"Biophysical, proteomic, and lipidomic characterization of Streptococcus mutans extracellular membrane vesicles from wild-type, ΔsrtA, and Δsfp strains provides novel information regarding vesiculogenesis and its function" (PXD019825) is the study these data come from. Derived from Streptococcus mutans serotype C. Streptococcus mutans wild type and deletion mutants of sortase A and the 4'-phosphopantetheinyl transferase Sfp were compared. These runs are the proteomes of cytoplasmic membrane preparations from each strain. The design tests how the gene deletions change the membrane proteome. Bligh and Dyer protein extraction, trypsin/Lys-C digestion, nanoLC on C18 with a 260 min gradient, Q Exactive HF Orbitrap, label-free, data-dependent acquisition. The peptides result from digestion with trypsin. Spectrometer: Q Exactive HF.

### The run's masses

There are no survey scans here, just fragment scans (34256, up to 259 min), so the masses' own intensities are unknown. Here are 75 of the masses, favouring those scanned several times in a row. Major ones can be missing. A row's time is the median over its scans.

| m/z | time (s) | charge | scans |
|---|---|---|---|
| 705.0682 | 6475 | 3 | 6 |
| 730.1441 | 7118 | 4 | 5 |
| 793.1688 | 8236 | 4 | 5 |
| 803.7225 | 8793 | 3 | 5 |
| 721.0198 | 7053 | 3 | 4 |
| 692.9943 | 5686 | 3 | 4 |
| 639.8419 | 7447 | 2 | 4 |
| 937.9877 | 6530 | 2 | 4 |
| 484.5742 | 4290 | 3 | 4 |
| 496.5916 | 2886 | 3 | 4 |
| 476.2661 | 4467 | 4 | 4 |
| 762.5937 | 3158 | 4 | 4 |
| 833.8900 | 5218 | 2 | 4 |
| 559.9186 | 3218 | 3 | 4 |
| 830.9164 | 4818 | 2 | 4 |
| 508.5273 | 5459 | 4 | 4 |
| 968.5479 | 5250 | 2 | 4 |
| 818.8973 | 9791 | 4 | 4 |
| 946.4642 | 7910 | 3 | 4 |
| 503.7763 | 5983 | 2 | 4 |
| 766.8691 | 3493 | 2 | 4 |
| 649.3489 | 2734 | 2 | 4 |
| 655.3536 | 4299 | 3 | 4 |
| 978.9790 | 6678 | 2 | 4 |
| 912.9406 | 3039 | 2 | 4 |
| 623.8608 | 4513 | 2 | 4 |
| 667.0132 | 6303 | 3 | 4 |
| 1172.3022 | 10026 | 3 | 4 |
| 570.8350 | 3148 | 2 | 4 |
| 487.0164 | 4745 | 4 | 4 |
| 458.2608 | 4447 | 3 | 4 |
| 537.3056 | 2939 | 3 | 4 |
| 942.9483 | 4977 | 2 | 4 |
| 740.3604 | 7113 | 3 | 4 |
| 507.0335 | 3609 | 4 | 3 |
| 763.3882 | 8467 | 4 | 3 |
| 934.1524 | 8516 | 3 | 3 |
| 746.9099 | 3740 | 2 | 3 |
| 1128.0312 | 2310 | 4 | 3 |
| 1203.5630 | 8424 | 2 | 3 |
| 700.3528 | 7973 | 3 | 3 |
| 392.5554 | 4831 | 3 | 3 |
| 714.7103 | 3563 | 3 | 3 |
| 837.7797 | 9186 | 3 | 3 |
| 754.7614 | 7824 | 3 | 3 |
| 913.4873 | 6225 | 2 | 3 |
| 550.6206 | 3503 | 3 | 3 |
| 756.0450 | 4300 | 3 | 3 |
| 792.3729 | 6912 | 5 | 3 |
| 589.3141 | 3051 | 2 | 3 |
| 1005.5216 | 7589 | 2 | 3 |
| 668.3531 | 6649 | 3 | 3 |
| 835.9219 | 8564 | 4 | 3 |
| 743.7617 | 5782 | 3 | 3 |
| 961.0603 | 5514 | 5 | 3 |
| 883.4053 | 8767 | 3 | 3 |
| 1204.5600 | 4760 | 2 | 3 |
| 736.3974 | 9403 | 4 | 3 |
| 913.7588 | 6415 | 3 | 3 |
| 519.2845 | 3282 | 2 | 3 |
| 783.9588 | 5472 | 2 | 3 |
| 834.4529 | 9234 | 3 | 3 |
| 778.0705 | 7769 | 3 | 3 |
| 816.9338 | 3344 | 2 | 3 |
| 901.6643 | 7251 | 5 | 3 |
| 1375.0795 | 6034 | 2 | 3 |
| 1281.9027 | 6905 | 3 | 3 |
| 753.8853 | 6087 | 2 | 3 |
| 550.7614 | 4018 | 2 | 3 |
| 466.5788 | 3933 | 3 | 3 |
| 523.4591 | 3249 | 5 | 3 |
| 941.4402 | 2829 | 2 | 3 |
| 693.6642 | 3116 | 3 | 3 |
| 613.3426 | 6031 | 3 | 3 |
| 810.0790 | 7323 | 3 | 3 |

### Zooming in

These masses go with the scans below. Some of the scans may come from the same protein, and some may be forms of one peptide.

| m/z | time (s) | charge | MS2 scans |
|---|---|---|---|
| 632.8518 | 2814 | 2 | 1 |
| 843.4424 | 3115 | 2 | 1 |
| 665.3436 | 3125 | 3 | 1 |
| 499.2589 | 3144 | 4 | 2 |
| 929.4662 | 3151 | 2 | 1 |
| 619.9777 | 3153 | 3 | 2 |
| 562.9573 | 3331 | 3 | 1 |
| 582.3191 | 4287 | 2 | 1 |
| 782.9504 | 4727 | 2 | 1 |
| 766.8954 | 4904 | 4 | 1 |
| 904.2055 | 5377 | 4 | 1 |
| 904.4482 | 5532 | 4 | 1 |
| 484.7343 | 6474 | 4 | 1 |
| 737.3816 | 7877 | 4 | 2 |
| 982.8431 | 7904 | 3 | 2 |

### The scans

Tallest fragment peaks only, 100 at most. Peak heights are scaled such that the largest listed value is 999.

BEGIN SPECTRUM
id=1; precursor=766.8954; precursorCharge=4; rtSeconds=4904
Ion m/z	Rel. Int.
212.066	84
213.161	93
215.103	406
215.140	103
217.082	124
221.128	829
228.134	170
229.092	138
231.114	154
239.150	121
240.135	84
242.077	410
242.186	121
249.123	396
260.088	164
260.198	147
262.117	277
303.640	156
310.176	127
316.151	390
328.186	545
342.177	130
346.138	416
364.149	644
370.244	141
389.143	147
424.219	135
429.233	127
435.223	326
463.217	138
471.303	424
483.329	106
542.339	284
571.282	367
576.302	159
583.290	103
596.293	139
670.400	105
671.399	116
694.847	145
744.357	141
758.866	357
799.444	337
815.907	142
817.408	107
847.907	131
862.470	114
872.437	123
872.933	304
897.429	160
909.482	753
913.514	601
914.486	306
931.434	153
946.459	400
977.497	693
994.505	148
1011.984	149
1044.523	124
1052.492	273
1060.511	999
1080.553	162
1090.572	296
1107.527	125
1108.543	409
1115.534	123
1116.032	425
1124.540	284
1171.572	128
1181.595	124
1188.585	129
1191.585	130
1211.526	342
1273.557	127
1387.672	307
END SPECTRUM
Hits:
1. FTDVLIKQPNDVTEHFRDPQIFNYK [secure, 99%]
From: Sucrose-6-phosphate hydrolase (scrB, P13522)
Annotation: 221.128: a2, 231.114: b2-H2O, 249.123: b2, 310.176: y2, 316.151: TDV internal, 328.186: DVL internal, 346.138: b3-H2O, 364.149: b3, 370.244: IKQ internal, 424.219: y3, 429.233: TDVL internal, 435.223: a4, 463.217: b4, 483.329: LIKQ internal, 571.282: y4, 576.302: b5, 847.907: y13++, 909.482: y7, 946.459: y15-NH3++, 1011.984: y16++, 1060.511: y17++, 1115.534: y18-H2O++, 1116.032: y18-NH3++, 1124.540: y18++, 1188.585: y19++
Probable co-eluting peptide: IITHPNFNGNTLDNDIM(+15.99)LIK (3+, m/z 767.06): 260.198: y2, 862.470: y7, 977.497: y8, 994.505: b9, 1090.572: y9

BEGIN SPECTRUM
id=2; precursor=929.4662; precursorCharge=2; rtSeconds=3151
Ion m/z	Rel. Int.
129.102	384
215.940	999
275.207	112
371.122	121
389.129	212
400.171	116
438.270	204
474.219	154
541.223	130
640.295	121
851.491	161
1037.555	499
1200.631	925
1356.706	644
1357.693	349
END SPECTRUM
Hits:
1. SEDGLGVYGEGSGVIYKK [probable, 90%]
From: Serine protease HtrA (htrA, Q8DRQ6)
Annotation: 129.102: y1-H2O, 275.207: y2, 371.122: b4-H2O, 389.129: b4, 438.270: y3, 541.223: b6-H2O, 640.295: b7-H2O, 851.491: y8, 1037.555: y10, 1200.631: y11, 1356.706: y13

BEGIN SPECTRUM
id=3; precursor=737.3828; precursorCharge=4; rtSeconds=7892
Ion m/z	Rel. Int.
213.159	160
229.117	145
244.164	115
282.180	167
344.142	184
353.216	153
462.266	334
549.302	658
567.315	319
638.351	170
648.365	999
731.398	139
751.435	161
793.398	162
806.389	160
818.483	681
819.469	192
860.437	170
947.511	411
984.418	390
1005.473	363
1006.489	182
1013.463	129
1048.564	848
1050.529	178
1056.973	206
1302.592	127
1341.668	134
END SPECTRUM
Hits:
1. VGEPAIAIGSPLGSDYANSVTEGIVSSLSR [probable, 90%]
From: Serine protease HtrA (htrA, Q8DRQ6)
Annotation: 213.159: IV internal, 282.180: PAI internal, 353.216: PAIA internal, 462.266: y4, 549.302: y5, 567.315: b6, 638.351: b7, 648.365: y6, 751.435: b8, 818.483: y8, 947.511: y9, 1048.564: y10

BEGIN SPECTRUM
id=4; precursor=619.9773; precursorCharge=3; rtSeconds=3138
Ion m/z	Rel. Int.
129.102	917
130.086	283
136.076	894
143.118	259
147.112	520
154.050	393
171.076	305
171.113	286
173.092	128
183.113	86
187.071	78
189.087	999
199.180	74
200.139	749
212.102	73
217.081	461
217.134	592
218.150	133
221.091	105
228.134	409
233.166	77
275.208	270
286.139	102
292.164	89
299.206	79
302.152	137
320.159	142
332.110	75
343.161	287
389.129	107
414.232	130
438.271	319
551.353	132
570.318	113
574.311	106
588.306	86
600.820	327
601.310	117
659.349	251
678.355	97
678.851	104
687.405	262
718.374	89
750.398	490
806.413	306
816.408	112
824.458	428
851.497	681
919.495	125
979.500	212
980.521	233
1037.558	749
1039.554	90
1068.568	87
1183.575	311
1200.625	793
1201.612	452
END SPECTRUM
Same neutral mass as scan 2, in a different charge state and at about the same time. Shared peaks include that scan's b4, y2, y3, y8, y10 and y11.
Hits:
1. SEDGLGVYGEGSGVIYKK [secure, 99%]
From: Serine protease HtrA (htrA, Q8DRQ6)
Annotation: 129.102: y1-H2O, 130.086: y1-NH3, 136.076: Imm-Y, 143.118: GL-CO internal, 147.112: y1, 171.113: GL internal, 187.071: GE internal, 189.087: a2, 217.081: b2, 221.091: YG internal, 228.134: GLG internal, 275.208: y2, 286.139: DGL internal, 292.164: YK internal, 320.159: GVY internal, 332.110: b3, 343.161: DGLG internal, 389.129: b4, 438.271: y3, 551.353: y4, 600.820: y11++, 678.851: y13++, 851.497: y8, 1037.558: y10, 1200.625: y11

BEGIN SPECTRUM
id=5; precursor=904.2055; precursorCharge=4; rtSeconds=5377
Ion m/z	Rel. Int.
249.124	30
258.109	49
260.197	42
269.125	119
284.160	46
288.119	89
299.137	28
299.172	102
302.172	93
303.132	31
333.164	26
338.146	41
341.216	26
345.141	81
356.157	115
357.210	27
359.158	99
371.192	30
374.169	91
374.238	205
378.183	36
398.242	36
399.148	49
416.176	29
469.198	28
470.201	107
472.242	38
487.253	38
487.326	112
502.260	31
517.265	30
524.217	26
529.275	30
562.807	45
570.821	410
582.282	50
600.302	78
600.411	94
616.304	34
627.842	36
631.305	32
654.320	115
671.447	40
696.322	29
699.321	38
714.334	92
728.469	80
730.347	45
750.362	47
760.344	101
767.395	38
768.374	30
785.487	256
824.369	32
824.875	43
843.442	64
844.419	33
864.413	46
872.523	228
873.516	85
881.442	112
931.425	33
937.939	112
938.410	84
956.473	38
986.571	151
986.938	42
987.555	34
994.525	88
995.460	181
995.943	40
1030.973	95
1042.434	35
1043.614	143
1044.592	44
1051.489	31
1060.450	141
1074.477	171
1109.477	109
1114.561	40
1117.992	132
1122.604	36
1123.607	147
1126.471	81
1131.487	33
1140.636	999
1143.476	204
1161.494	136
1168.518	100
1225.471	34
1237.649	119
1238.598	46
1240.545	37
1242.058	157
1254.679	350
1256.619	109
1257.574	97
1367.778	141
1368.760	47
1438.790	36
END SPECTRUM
Hits:
1. TVTSQNENGETISTNAIQTDAAINPGNSGGALINIK [secure, 99%]
From: Serine protease HtrA (htrA, Q8DRQ6)
Annotation: 258.109: DAA internal, 260.197: y2, 269.125: NPG internal, 284.160: b3-H2O, 288.119: GET internal, 299.172: NAI internal, 302.172: b3, 303.132: STN internal, 341.216: LIN internal, 345.141: QTD internal, 356.157: PGNS internal, 357.210: y3-NH3, 359.158: TDAA internal, 371.192: b4-H2O, 374.169: STNA internal, 374.238: y3, 416.176: QTDA internal, 470.201: PGNSGG internal, 487.326: y4, 517.265: b5, 570.821: y12++, 600.411: y5, 627.842: y13++, 631.305: b6, 671.447: y6, 728.469: y7, 760.344: b7, 785.487: y8, 872.523: y9, 931.425: b9, 986.571: y10, 1042.434: b10-H2O, 1060.450: b10, 1123.607: y12-NH3, 1140.636: y12, 1143.476: b11-H2O, 1161.494: b11, 1237.649: y13-NH3, 1254.679: y13, 1257.574: b12-NH3, 1367.778: y14, 1438.790: y15

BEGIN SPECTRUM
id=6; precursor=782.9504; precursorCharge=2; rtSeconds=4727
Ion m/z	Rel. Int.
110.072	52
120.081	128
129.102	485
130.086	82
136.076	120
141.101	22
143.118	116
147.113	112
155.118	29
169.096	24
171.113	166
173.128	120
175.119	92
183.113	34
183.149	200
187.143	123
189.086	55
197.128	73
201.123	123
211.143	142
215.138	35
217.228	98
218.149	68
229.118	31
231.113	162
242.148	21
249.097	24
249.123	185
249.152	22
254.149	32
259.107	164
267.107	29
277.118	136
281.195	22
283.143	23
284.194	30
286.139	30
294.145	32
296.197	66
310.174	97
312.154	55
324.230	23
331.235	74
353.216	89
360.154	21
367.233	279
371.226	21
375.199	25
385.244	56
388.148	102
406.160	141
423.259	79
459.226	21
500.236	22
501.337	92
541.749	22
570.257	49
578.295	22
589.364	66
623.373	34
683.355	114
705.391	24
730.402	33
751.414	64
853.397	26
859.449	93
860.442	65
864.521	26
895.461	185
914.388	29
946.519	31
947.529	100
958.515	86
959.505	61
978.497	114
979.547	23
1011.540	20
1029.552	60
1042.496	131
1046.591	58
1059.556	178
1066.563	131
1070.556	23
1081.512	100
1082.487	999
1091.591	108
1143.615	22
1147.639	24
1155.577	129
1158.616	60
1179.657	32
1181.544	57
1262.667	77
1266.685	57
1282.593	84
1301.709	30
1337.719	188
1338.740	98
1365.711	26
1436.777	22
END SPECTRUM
Hits:
1. KVASISDLQSILYK [probable, 90%]
From: Serine protease HtrA (htrA, Q8DRQ6)
Annotation: 129.102: y1-H2O, 130.086: y1-NH3, 136.076: Imm-Y, 147.113: y1, 211.143: b2-NH3, 281.195: b3-H2O, 310.174: y2, 423.259: y3, 623.373: y5, 864.521: y7, 979.547: y8, 1011.540: b10-H2O, 1029.552: b10, 1066.563: y9, 1179.657: y10, 1266.685: y11, 1337.719: y12, 1436.777: y13

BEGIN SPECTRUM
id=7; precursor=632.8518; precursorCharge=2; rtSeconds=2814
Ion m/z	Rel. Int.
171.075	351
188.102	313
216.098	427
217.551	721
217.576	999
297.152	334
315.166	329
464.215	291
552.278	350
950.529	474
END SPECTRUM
Hits:
1. NTVVSVINYQK [probable, 90%]
From: Serine protease HtrA (htrA, Q8DRQ6)
Annotation: 188.102: a2, 216.098: b2, 297.152: b3-H2O, 315.166: b3, 552.278: y4, 950.529: y8

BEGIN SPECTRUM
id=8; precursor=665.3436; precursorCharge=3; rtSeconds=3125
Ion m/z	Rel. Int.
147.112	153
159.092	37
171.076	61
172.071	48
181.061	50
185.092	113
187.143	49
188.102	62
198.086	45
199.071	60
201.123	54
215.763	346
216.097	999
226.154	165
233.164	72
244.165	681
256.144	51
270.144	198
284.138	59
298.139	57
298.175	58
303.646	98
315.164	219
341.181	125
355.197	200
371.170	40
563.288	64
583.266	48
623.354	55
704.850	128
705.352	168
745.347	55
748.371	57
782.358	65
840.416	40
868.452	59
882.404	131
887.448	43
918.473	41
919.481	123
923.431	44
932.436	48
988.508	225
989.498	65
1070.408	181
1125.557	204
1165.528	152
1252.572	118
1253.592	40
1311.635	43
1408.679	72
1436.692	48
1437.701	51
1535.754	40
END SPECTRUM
Hits:
1. TNVALSPWHTTYHIEPK [secure, 99%]
From: Sucrose-6-phosphate hydrolase (scrB, P13522)
Annotation: 147.112: y1, 159.092: Imm-W, 185.092: SP internal, 188.102: a2, 198.086: b2-H2O, 199.071: b2-NH3, 201.123: LS internal, 216.097: b2, 226.154: y2-H2O, 244.165: y2, 256.144: PW-CO internal, 284.138: PW internal, 298.139: b3-NH3, 298.175: LSP internal, 315.164: b3, 355.197: y3-H2O, 371.170: SPW internal, 563.288: y9++, 623.354: y5, 704.850: y11++, 705.352: y11++ 13C, 748.371: y12++, 840.416: y14++, 887.448: y7, 988.508: y8, 989.498: b9-NH3, 1125.557: y9, 1311.635: y10, 1408.679: y11

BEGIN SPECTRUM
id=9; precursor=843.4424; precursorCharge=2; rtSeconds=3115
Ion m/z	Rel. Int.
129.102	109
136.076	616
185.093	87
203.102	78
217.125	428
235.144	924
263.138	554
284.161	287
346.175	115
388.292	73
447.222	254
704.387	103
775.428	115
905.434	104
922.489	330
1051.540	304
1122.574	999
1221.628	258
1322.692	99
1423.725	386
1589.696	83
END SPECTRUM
Hits:
1. YVTTVAEFANSDKIK [secure, 99%]
From: Serine protease HtrA (htrA, Q8DRQ6)
Annotation: 129.102: y1-H2O, 136.076: Imm-Y, 185.093: TT-H2O internal, 203.102: TT internal, 235.144: a2, 263.138: b2, 346.175: b3-H2O, 388.292: y3, 447.222: b4-H2O, 704.387: y6, 775.428: y7, 922.489: y8, 1051.540: y9, 1122.574: y10, 1221.628: y11, 1322.692: y12, 1423.725: y13

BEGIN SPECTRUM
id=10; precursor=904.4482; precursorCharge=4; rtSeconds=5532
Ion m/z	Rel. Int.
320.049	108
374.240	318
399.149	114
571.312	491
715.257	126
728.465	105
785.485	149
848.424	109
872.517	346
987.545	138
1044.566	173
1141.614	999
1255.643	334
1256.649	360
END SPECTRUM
Relative to scan 5, this peptide measures about 0.97 Da heavier. Recurring here: that scan's y3, y7, y8 and y9. Shifted by that mass, divided by the ion's charge: scan 5's y10 to 987.545, y12 to 1141.614, y12++ to 571.312.
Hits:
1. TVTSQNENGETISTNAIQTDAAINPGN(+0.98)SGGALINIK [uncertain, 60%]
From: Serine protease HtrA (htrA, Q8DRQ6), if the peptide is right
Annotation: 374.240: y3, 571.312: y12++, 728.465: y7, 785.485: y8, 872.517: y9, 987.545: y10, 1044.566: y11, 1141.614: y12

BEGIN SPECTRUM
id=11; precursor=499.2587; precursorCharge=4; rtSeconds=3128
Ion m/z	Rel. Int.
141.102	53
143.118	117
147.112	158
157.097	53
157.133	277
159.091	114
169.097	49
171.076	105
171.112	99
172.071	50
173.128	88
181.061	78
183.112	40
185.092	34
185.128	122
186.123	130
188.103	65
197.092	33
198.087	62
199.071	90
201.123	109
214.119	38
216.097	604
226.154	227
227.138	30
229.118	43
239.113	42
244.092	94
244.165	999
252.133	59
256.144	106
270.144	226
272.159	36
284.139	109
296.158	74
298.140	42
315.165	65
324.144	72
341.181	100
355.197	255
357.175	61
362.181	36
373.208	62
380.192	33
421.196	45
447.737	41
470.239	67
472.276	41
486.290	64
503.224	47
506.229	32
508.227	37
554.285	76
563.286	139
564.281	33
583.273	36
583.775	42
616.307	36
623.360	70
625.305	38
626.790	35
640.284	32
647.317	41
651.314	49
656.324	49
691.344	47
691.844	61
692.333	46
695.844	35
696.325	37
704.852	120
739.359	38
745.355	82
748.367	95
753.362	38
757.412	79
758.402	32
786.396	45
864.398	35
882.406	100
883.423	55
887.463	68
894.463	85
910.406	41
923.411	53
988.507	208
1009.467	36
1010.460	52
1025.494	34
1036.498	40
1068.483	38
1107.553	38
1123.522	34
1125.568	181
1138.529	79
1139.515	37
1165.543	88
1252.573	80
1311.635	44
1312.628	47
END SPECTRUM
Same neutral mass as scan 8, at another charge and at about the same time. The peaks in common include that scan's y2, y7, y8, y9, y9++, y10, y11++ and y12++.
Hits:
1. TNVALSPWHTTYHIEPK [secure, 99%]
From: Sucrose-6-phosphate hydrolase (scrB, P13522)
Annotation: 143.118: VA-CO internal, 147.112: y1, 157.097: SP-CO internal, 157.133: AL-CO internal, 159.091: Imm-W, 171.112: VA internal, 173.128: LS-CO internal, 183.112: LS-H2O internal, 185.092: SP internal, 185.128: AL internal, 186.123: NV-CO internal, 188.103: a2, 198.087: b2-H2O, 199.071: b2-NH3, 201.123: LS internal, 214.119: NV internal, 216.097: b2, 226.154: y2-H2O, 227.138: y2-NH3, 239.113: HT internal, 244.165: y2, 256.144: PW-CO internal, 272.159: ALS internal, 284.139: PW internal, 298.140: b3-NH3, 315.165: b3, 324.144: WH internal, 355.197: y3-H2O, 362.181: HIE-H2O internal, 373.208: y3, 380.192: HIE internal, 421.196: PWH internal, 470.239: y11+++, 486.290: y4, 503.224: HTTY internal, 508.227: SPWH internal, 554.285: b10++, 563.286: y9++, 647.317: y10-H2O++, 656.324: y10++, 695.844: y11-H2O++, 704.852: y11++, 739.359: y12-H2O++, 748.367: y12++, 887.463: y7, 988.507: y8, 1107.553: b10, 1125.568: y9, 1311.635: y10, 1312.628: y10 13C
Probable co-eluting peptide: IDQLMHAVDVEPK (3+, m/z 498.92): 229.118: b2, 357.175: b3, 472.276: y4, 757.412: y7, 894.463: y8

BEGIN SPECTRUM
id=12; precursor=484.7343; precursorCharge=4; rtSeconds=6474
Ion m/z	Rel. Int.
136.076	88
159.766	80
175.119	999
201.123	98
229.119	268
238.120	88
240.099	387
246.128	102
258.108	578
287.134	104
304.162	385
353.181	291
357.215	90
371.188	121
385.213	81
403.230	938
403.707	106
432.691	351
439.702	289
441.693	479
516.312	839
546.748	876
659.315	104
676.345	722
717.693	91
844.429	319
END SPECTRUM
Hits: no reliable match

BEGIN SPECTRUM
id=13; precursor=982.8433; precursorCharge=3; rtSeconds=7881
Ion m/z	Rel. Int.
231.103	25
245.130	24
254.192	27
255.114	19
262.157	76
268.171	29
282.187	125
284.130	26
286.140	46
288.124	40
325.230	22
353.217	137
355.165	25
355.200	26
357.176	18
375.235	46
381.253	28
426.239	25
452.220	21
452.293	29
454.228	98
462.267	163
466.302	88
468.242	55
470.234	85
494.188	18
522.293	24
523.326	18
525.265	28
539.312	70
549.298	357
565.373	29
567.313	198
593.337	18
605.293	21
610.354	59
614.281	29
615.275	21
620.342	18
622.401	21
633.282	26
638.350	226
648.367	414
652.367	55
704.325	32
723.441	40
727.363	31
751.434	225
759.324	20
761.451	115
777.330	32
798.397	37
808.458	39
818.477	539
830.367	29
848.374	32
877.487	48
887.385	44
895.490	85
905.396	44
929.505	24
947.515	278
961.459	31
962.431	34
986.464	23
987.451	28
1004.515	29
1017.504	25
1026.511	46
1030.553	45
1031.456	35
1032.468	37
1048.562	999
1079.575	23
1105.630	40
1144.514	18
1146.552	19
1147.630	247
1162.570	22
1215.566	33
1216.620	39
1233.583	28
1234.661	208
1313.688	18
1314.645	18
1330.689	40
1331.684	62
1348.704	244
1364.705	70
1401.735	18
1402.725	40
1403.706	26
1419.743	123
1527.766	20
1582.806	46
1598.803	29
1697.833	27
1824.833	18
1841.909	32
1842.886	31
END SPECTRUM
The same neutral mass as scan 3, at another charge and at about the same time. Shared peaks include that scan's b7, b8, y4, y5, y6, y8, y9 and y10.
Hits:
1. VGEPAIAIGSPLGSDYANSVTEGIVSSLSR [secure, 99%]
From: Serine protease HtrA (htrA, Q8DRQ6)
Annotation: 286.140: b3, 353.217: PAIA internal, 375.235: y3, 454.228: b5, 462.267: y4, 466.302: PAIAI internal, 523.326: PAIAIG internal, 549.298: y5, 567.313: b6, 610.354: a7, 620.342: b7-H2O, 633.282: PLGSDY internal, 638.350: b7, 648.367: y6, 723.441: a8, 751.434: b8, 761.451: y7, 808.458: b9, 818.477: y8, 895.490: b10, 929.505: y9-H2O, 947.515: y9, 1017.504: y20-H2O++, 1026.511: y20++, 1030.553: y10-H2O, 1048.562: y10, 1105.630: b12, 1147.630: y11, 1234.661: y12, 1330.689: y13-H2O, 1331.684: y13-NH3, 1348.704: y13, 1364.705: b15, 1401.735: y14-H2O, 1402.725: y14-NH3, 1419.743: y14, 1527.766: b16, 1582.806: y15, 1598.803: b17, 1697.833: y16

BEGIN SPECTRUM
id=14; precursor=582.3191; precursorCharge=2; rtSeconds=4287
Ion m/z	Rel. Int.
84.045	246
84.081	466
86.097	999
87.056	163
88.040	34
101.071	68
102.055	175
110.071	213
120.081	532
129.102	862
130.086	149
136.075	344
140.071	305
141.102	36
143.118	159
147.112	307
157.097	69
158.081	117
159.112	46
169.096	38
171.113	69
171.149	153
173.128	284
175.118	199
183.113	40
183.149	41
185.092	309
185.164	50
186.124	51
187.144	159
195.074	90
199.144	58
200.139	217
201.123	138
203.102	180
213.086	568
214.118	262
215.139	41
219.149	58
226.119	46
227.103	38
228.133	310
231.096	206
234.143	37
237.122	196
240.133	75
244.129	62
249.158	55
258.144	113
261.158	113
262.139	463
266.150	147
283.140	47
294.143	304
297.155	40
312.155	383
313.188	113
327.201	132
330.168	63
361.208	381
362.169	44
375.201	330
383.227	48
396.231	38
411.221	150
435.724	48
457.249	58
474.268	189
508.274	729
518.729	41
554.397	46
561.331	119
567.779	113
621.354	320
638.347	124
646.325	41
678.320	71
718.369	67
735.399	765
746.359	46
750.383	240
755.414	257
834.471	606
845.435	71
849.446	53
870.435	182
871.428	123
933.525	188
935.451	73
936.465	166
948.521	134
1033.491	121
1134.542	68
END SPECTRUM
Hits:
1. ETVVNIFVDK [secure, 99%]
From: Sucrose-6-phosphate hydrolase (scrB, P13522)
Annotation: 84.045: Imm-E-H2O, 84.081: Imm-K-NH3, 86.097: Imm-L/I, 87.056: Imm-N, 88.040: Imm-D, 102.055: a1, 120.081: Imm-F, 129.102: y1-H2O, 130.086: y1-NH3, 147.112: y1, 171.149: VV-CO internal, 173.128: TV-CO internal, 183.113: TV-H2O internal, 186.124: VN-CO internal, 199.144: VV internal, 200.139: NI-CO internal, 201.123: TV internal, 203.102: a2, 213.086: b2-H2O, 214.118: VN internal, 228.133: NI internal, 231.096: b2, 244.129: y2-H2O, 261.158: IF internal, 262.139: y2, 312.155: b3-H2O, 313.188: VVN internal, 327.201: VNI internal, 330.168: b3, 361.208: y3, 362.169: FVD internal, 375.201: NIF internal, 411.221: b4-H2O, 474.268: VNIF internal, 508.274: y4, 621.354: y5, 638.347: b6-H2O, 718.369: y6-NH3, 735.399: y6, 834.471: y7, 933.525: y8

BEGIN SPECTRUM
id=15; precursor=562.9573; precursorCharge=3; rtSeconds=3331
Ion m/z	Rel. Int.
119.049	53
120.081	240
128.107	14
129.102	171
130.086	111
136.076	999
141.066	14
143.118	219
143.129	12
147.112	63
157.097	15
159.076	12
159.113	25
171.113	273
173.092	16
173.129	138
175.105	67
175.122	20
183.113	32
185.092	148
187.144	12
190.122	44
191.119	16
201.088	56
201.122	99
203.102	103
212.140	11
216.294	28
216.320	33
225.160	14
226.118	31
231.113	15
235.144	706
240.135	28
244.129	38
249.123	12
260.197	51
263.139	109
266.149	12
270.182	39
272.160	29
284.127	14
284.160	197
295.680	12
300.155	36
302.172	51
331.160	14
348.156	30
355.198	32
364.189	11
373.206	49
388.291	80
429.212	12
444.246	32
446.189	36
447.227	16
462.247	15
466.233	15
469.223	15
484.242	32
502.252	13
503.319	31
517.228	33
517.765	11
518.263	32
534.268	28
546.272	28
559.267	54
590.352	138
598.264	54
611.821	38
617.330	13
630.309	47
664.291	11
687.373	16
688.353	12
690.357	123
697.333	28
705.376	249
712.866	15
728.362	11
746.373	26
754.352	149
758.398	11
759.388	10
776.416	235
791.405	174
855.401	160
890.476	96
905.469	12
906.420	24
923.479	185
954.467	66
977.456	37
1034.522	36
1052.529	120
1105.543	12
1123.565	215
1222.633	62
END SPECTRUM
Relative to scan 9, this peptide measures about 0.98 Da heavier. The peaks in common include that scan's b2 and y3. Moved by the same mass: that scan's y6 to 705.376, y7 to 776.416, y8 to 923.479, y9 to 1052.529, y10 to 1123.565.
Hits:
1. YVTTVAEFAN(+0.98)SDKIK [secure, 99%]
From: Serine protease HtrA (htrA, Q8DRQ6)
Annotation: 120.081: Imm-F, 129.102: y1-H2O, 130.086: y1-NH3, 136.076: Imm-Y, 143.118: VA-CO internal, 147.112: y1, 171.113: VA internal, 173.092: AE-CO internal, 173.129: VT-CO internal, 183.113: VT-H2O internal, 185.092: TT-H2O internal, 201.088: AE internal, 201.122: VT internal, 203.102: TT internal, 235.144: a2, 244.129: DK internal, 260.197: y2, 263.139: b2, 272.160: TVA internal, 284.160: VTT-H2O internal, 295.680: y5++, 300.155: VAE internal, 302.172: VTT internal, 331.160: SDK internal, 348.156: AEF internal, 364.189: b3, 373.206: TTVA internal, 388.291: y3, 444.246: SDKI internal, 446.189: N(+0.98)SDK internal, 447.227: b4-H2O, 462.247: y8++, 503.319: y4, 517.765: y9-H2O++, 590.352: y5, 611.821: y11++, 617.330: b6-H2O, 687.373: y6-H2O, 688.353: y6-NH3, 705.376: y6, 712.866: y13++, 746.373: b7-H2O, 758.398: y7-H2O, 759.388: y7-NH3, 776.416: y7, 905.469: y8-H2O, 923.479: y8, 1034.522: y9-H2O, 1052.529: y9, 1105.543: y10-H2O, 1123.565: y10, 1222.633: y11

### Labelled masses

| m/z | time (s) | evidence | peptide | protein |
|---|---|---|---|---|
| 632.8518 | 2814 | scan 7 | NTVVSVINYQK | htrA |
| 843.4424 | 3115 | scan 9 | YVTTVAEFANSDKIK | htrA |
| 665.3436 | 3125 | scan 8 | TNVALSPWHTTYHIEPK | scrB |
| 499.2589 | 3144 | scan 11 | TNVALSPWHTTYHIEPK | scrB |
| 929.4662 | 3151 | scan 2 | SEDGLGVYGEGSGVIYKK | htrA |
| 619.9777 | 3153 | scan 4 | SEDGLGVYGEGSGVIYKK | htrA |
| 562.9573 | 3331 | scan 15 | YVTTVAEFAN(+0.98)SDKIK | htrA |
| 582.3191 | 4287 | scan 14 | ETVVNIFVDK | scrB |
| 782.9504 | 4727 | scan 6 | KVASISDLQSILYK | htrA |
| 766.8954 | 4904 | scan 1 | FTDVLIKQPNDVTEHFRDPQIFNYK | scrB |
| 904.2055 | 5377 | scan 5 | TVTSQNENGETISTNAIQTDAAINPGNSGGALINIK | htrA |
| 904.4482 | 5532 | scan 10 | TVTSQNENGETISTNAIQTDAAINPGN(+0.98)SGGALINIK (uncertain) | htrA, if the peptide is right |
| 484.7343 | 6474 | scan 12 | unassigned | - |
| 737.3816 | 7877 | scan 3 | VGEPAIAIGSPLGSDYANSVTEGIVSSLSR | htrA |
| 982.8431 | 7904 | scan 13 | VGEPAIAIGSPLGSDYANSVTEGIVSSLSR | htrA |

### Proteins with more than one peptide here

- Scans 1, 8, 11 and 14: 3 peptides of Sucrose-6-phosphate hydrolase (scrB, P13522). These scans cover residues 25-41, 150-174 and 427-436 of its 479 residues.
- Scans 2, 3, 4, 5, 6, 7, 9, 13 and 15: 6 peptides of Serine protease HtrA (htrA, Q8DRQ6). These scans cover residues 70-80, 98-115, 167-247 and 356-369 of its 402 residues. Scan 10 may belong here too.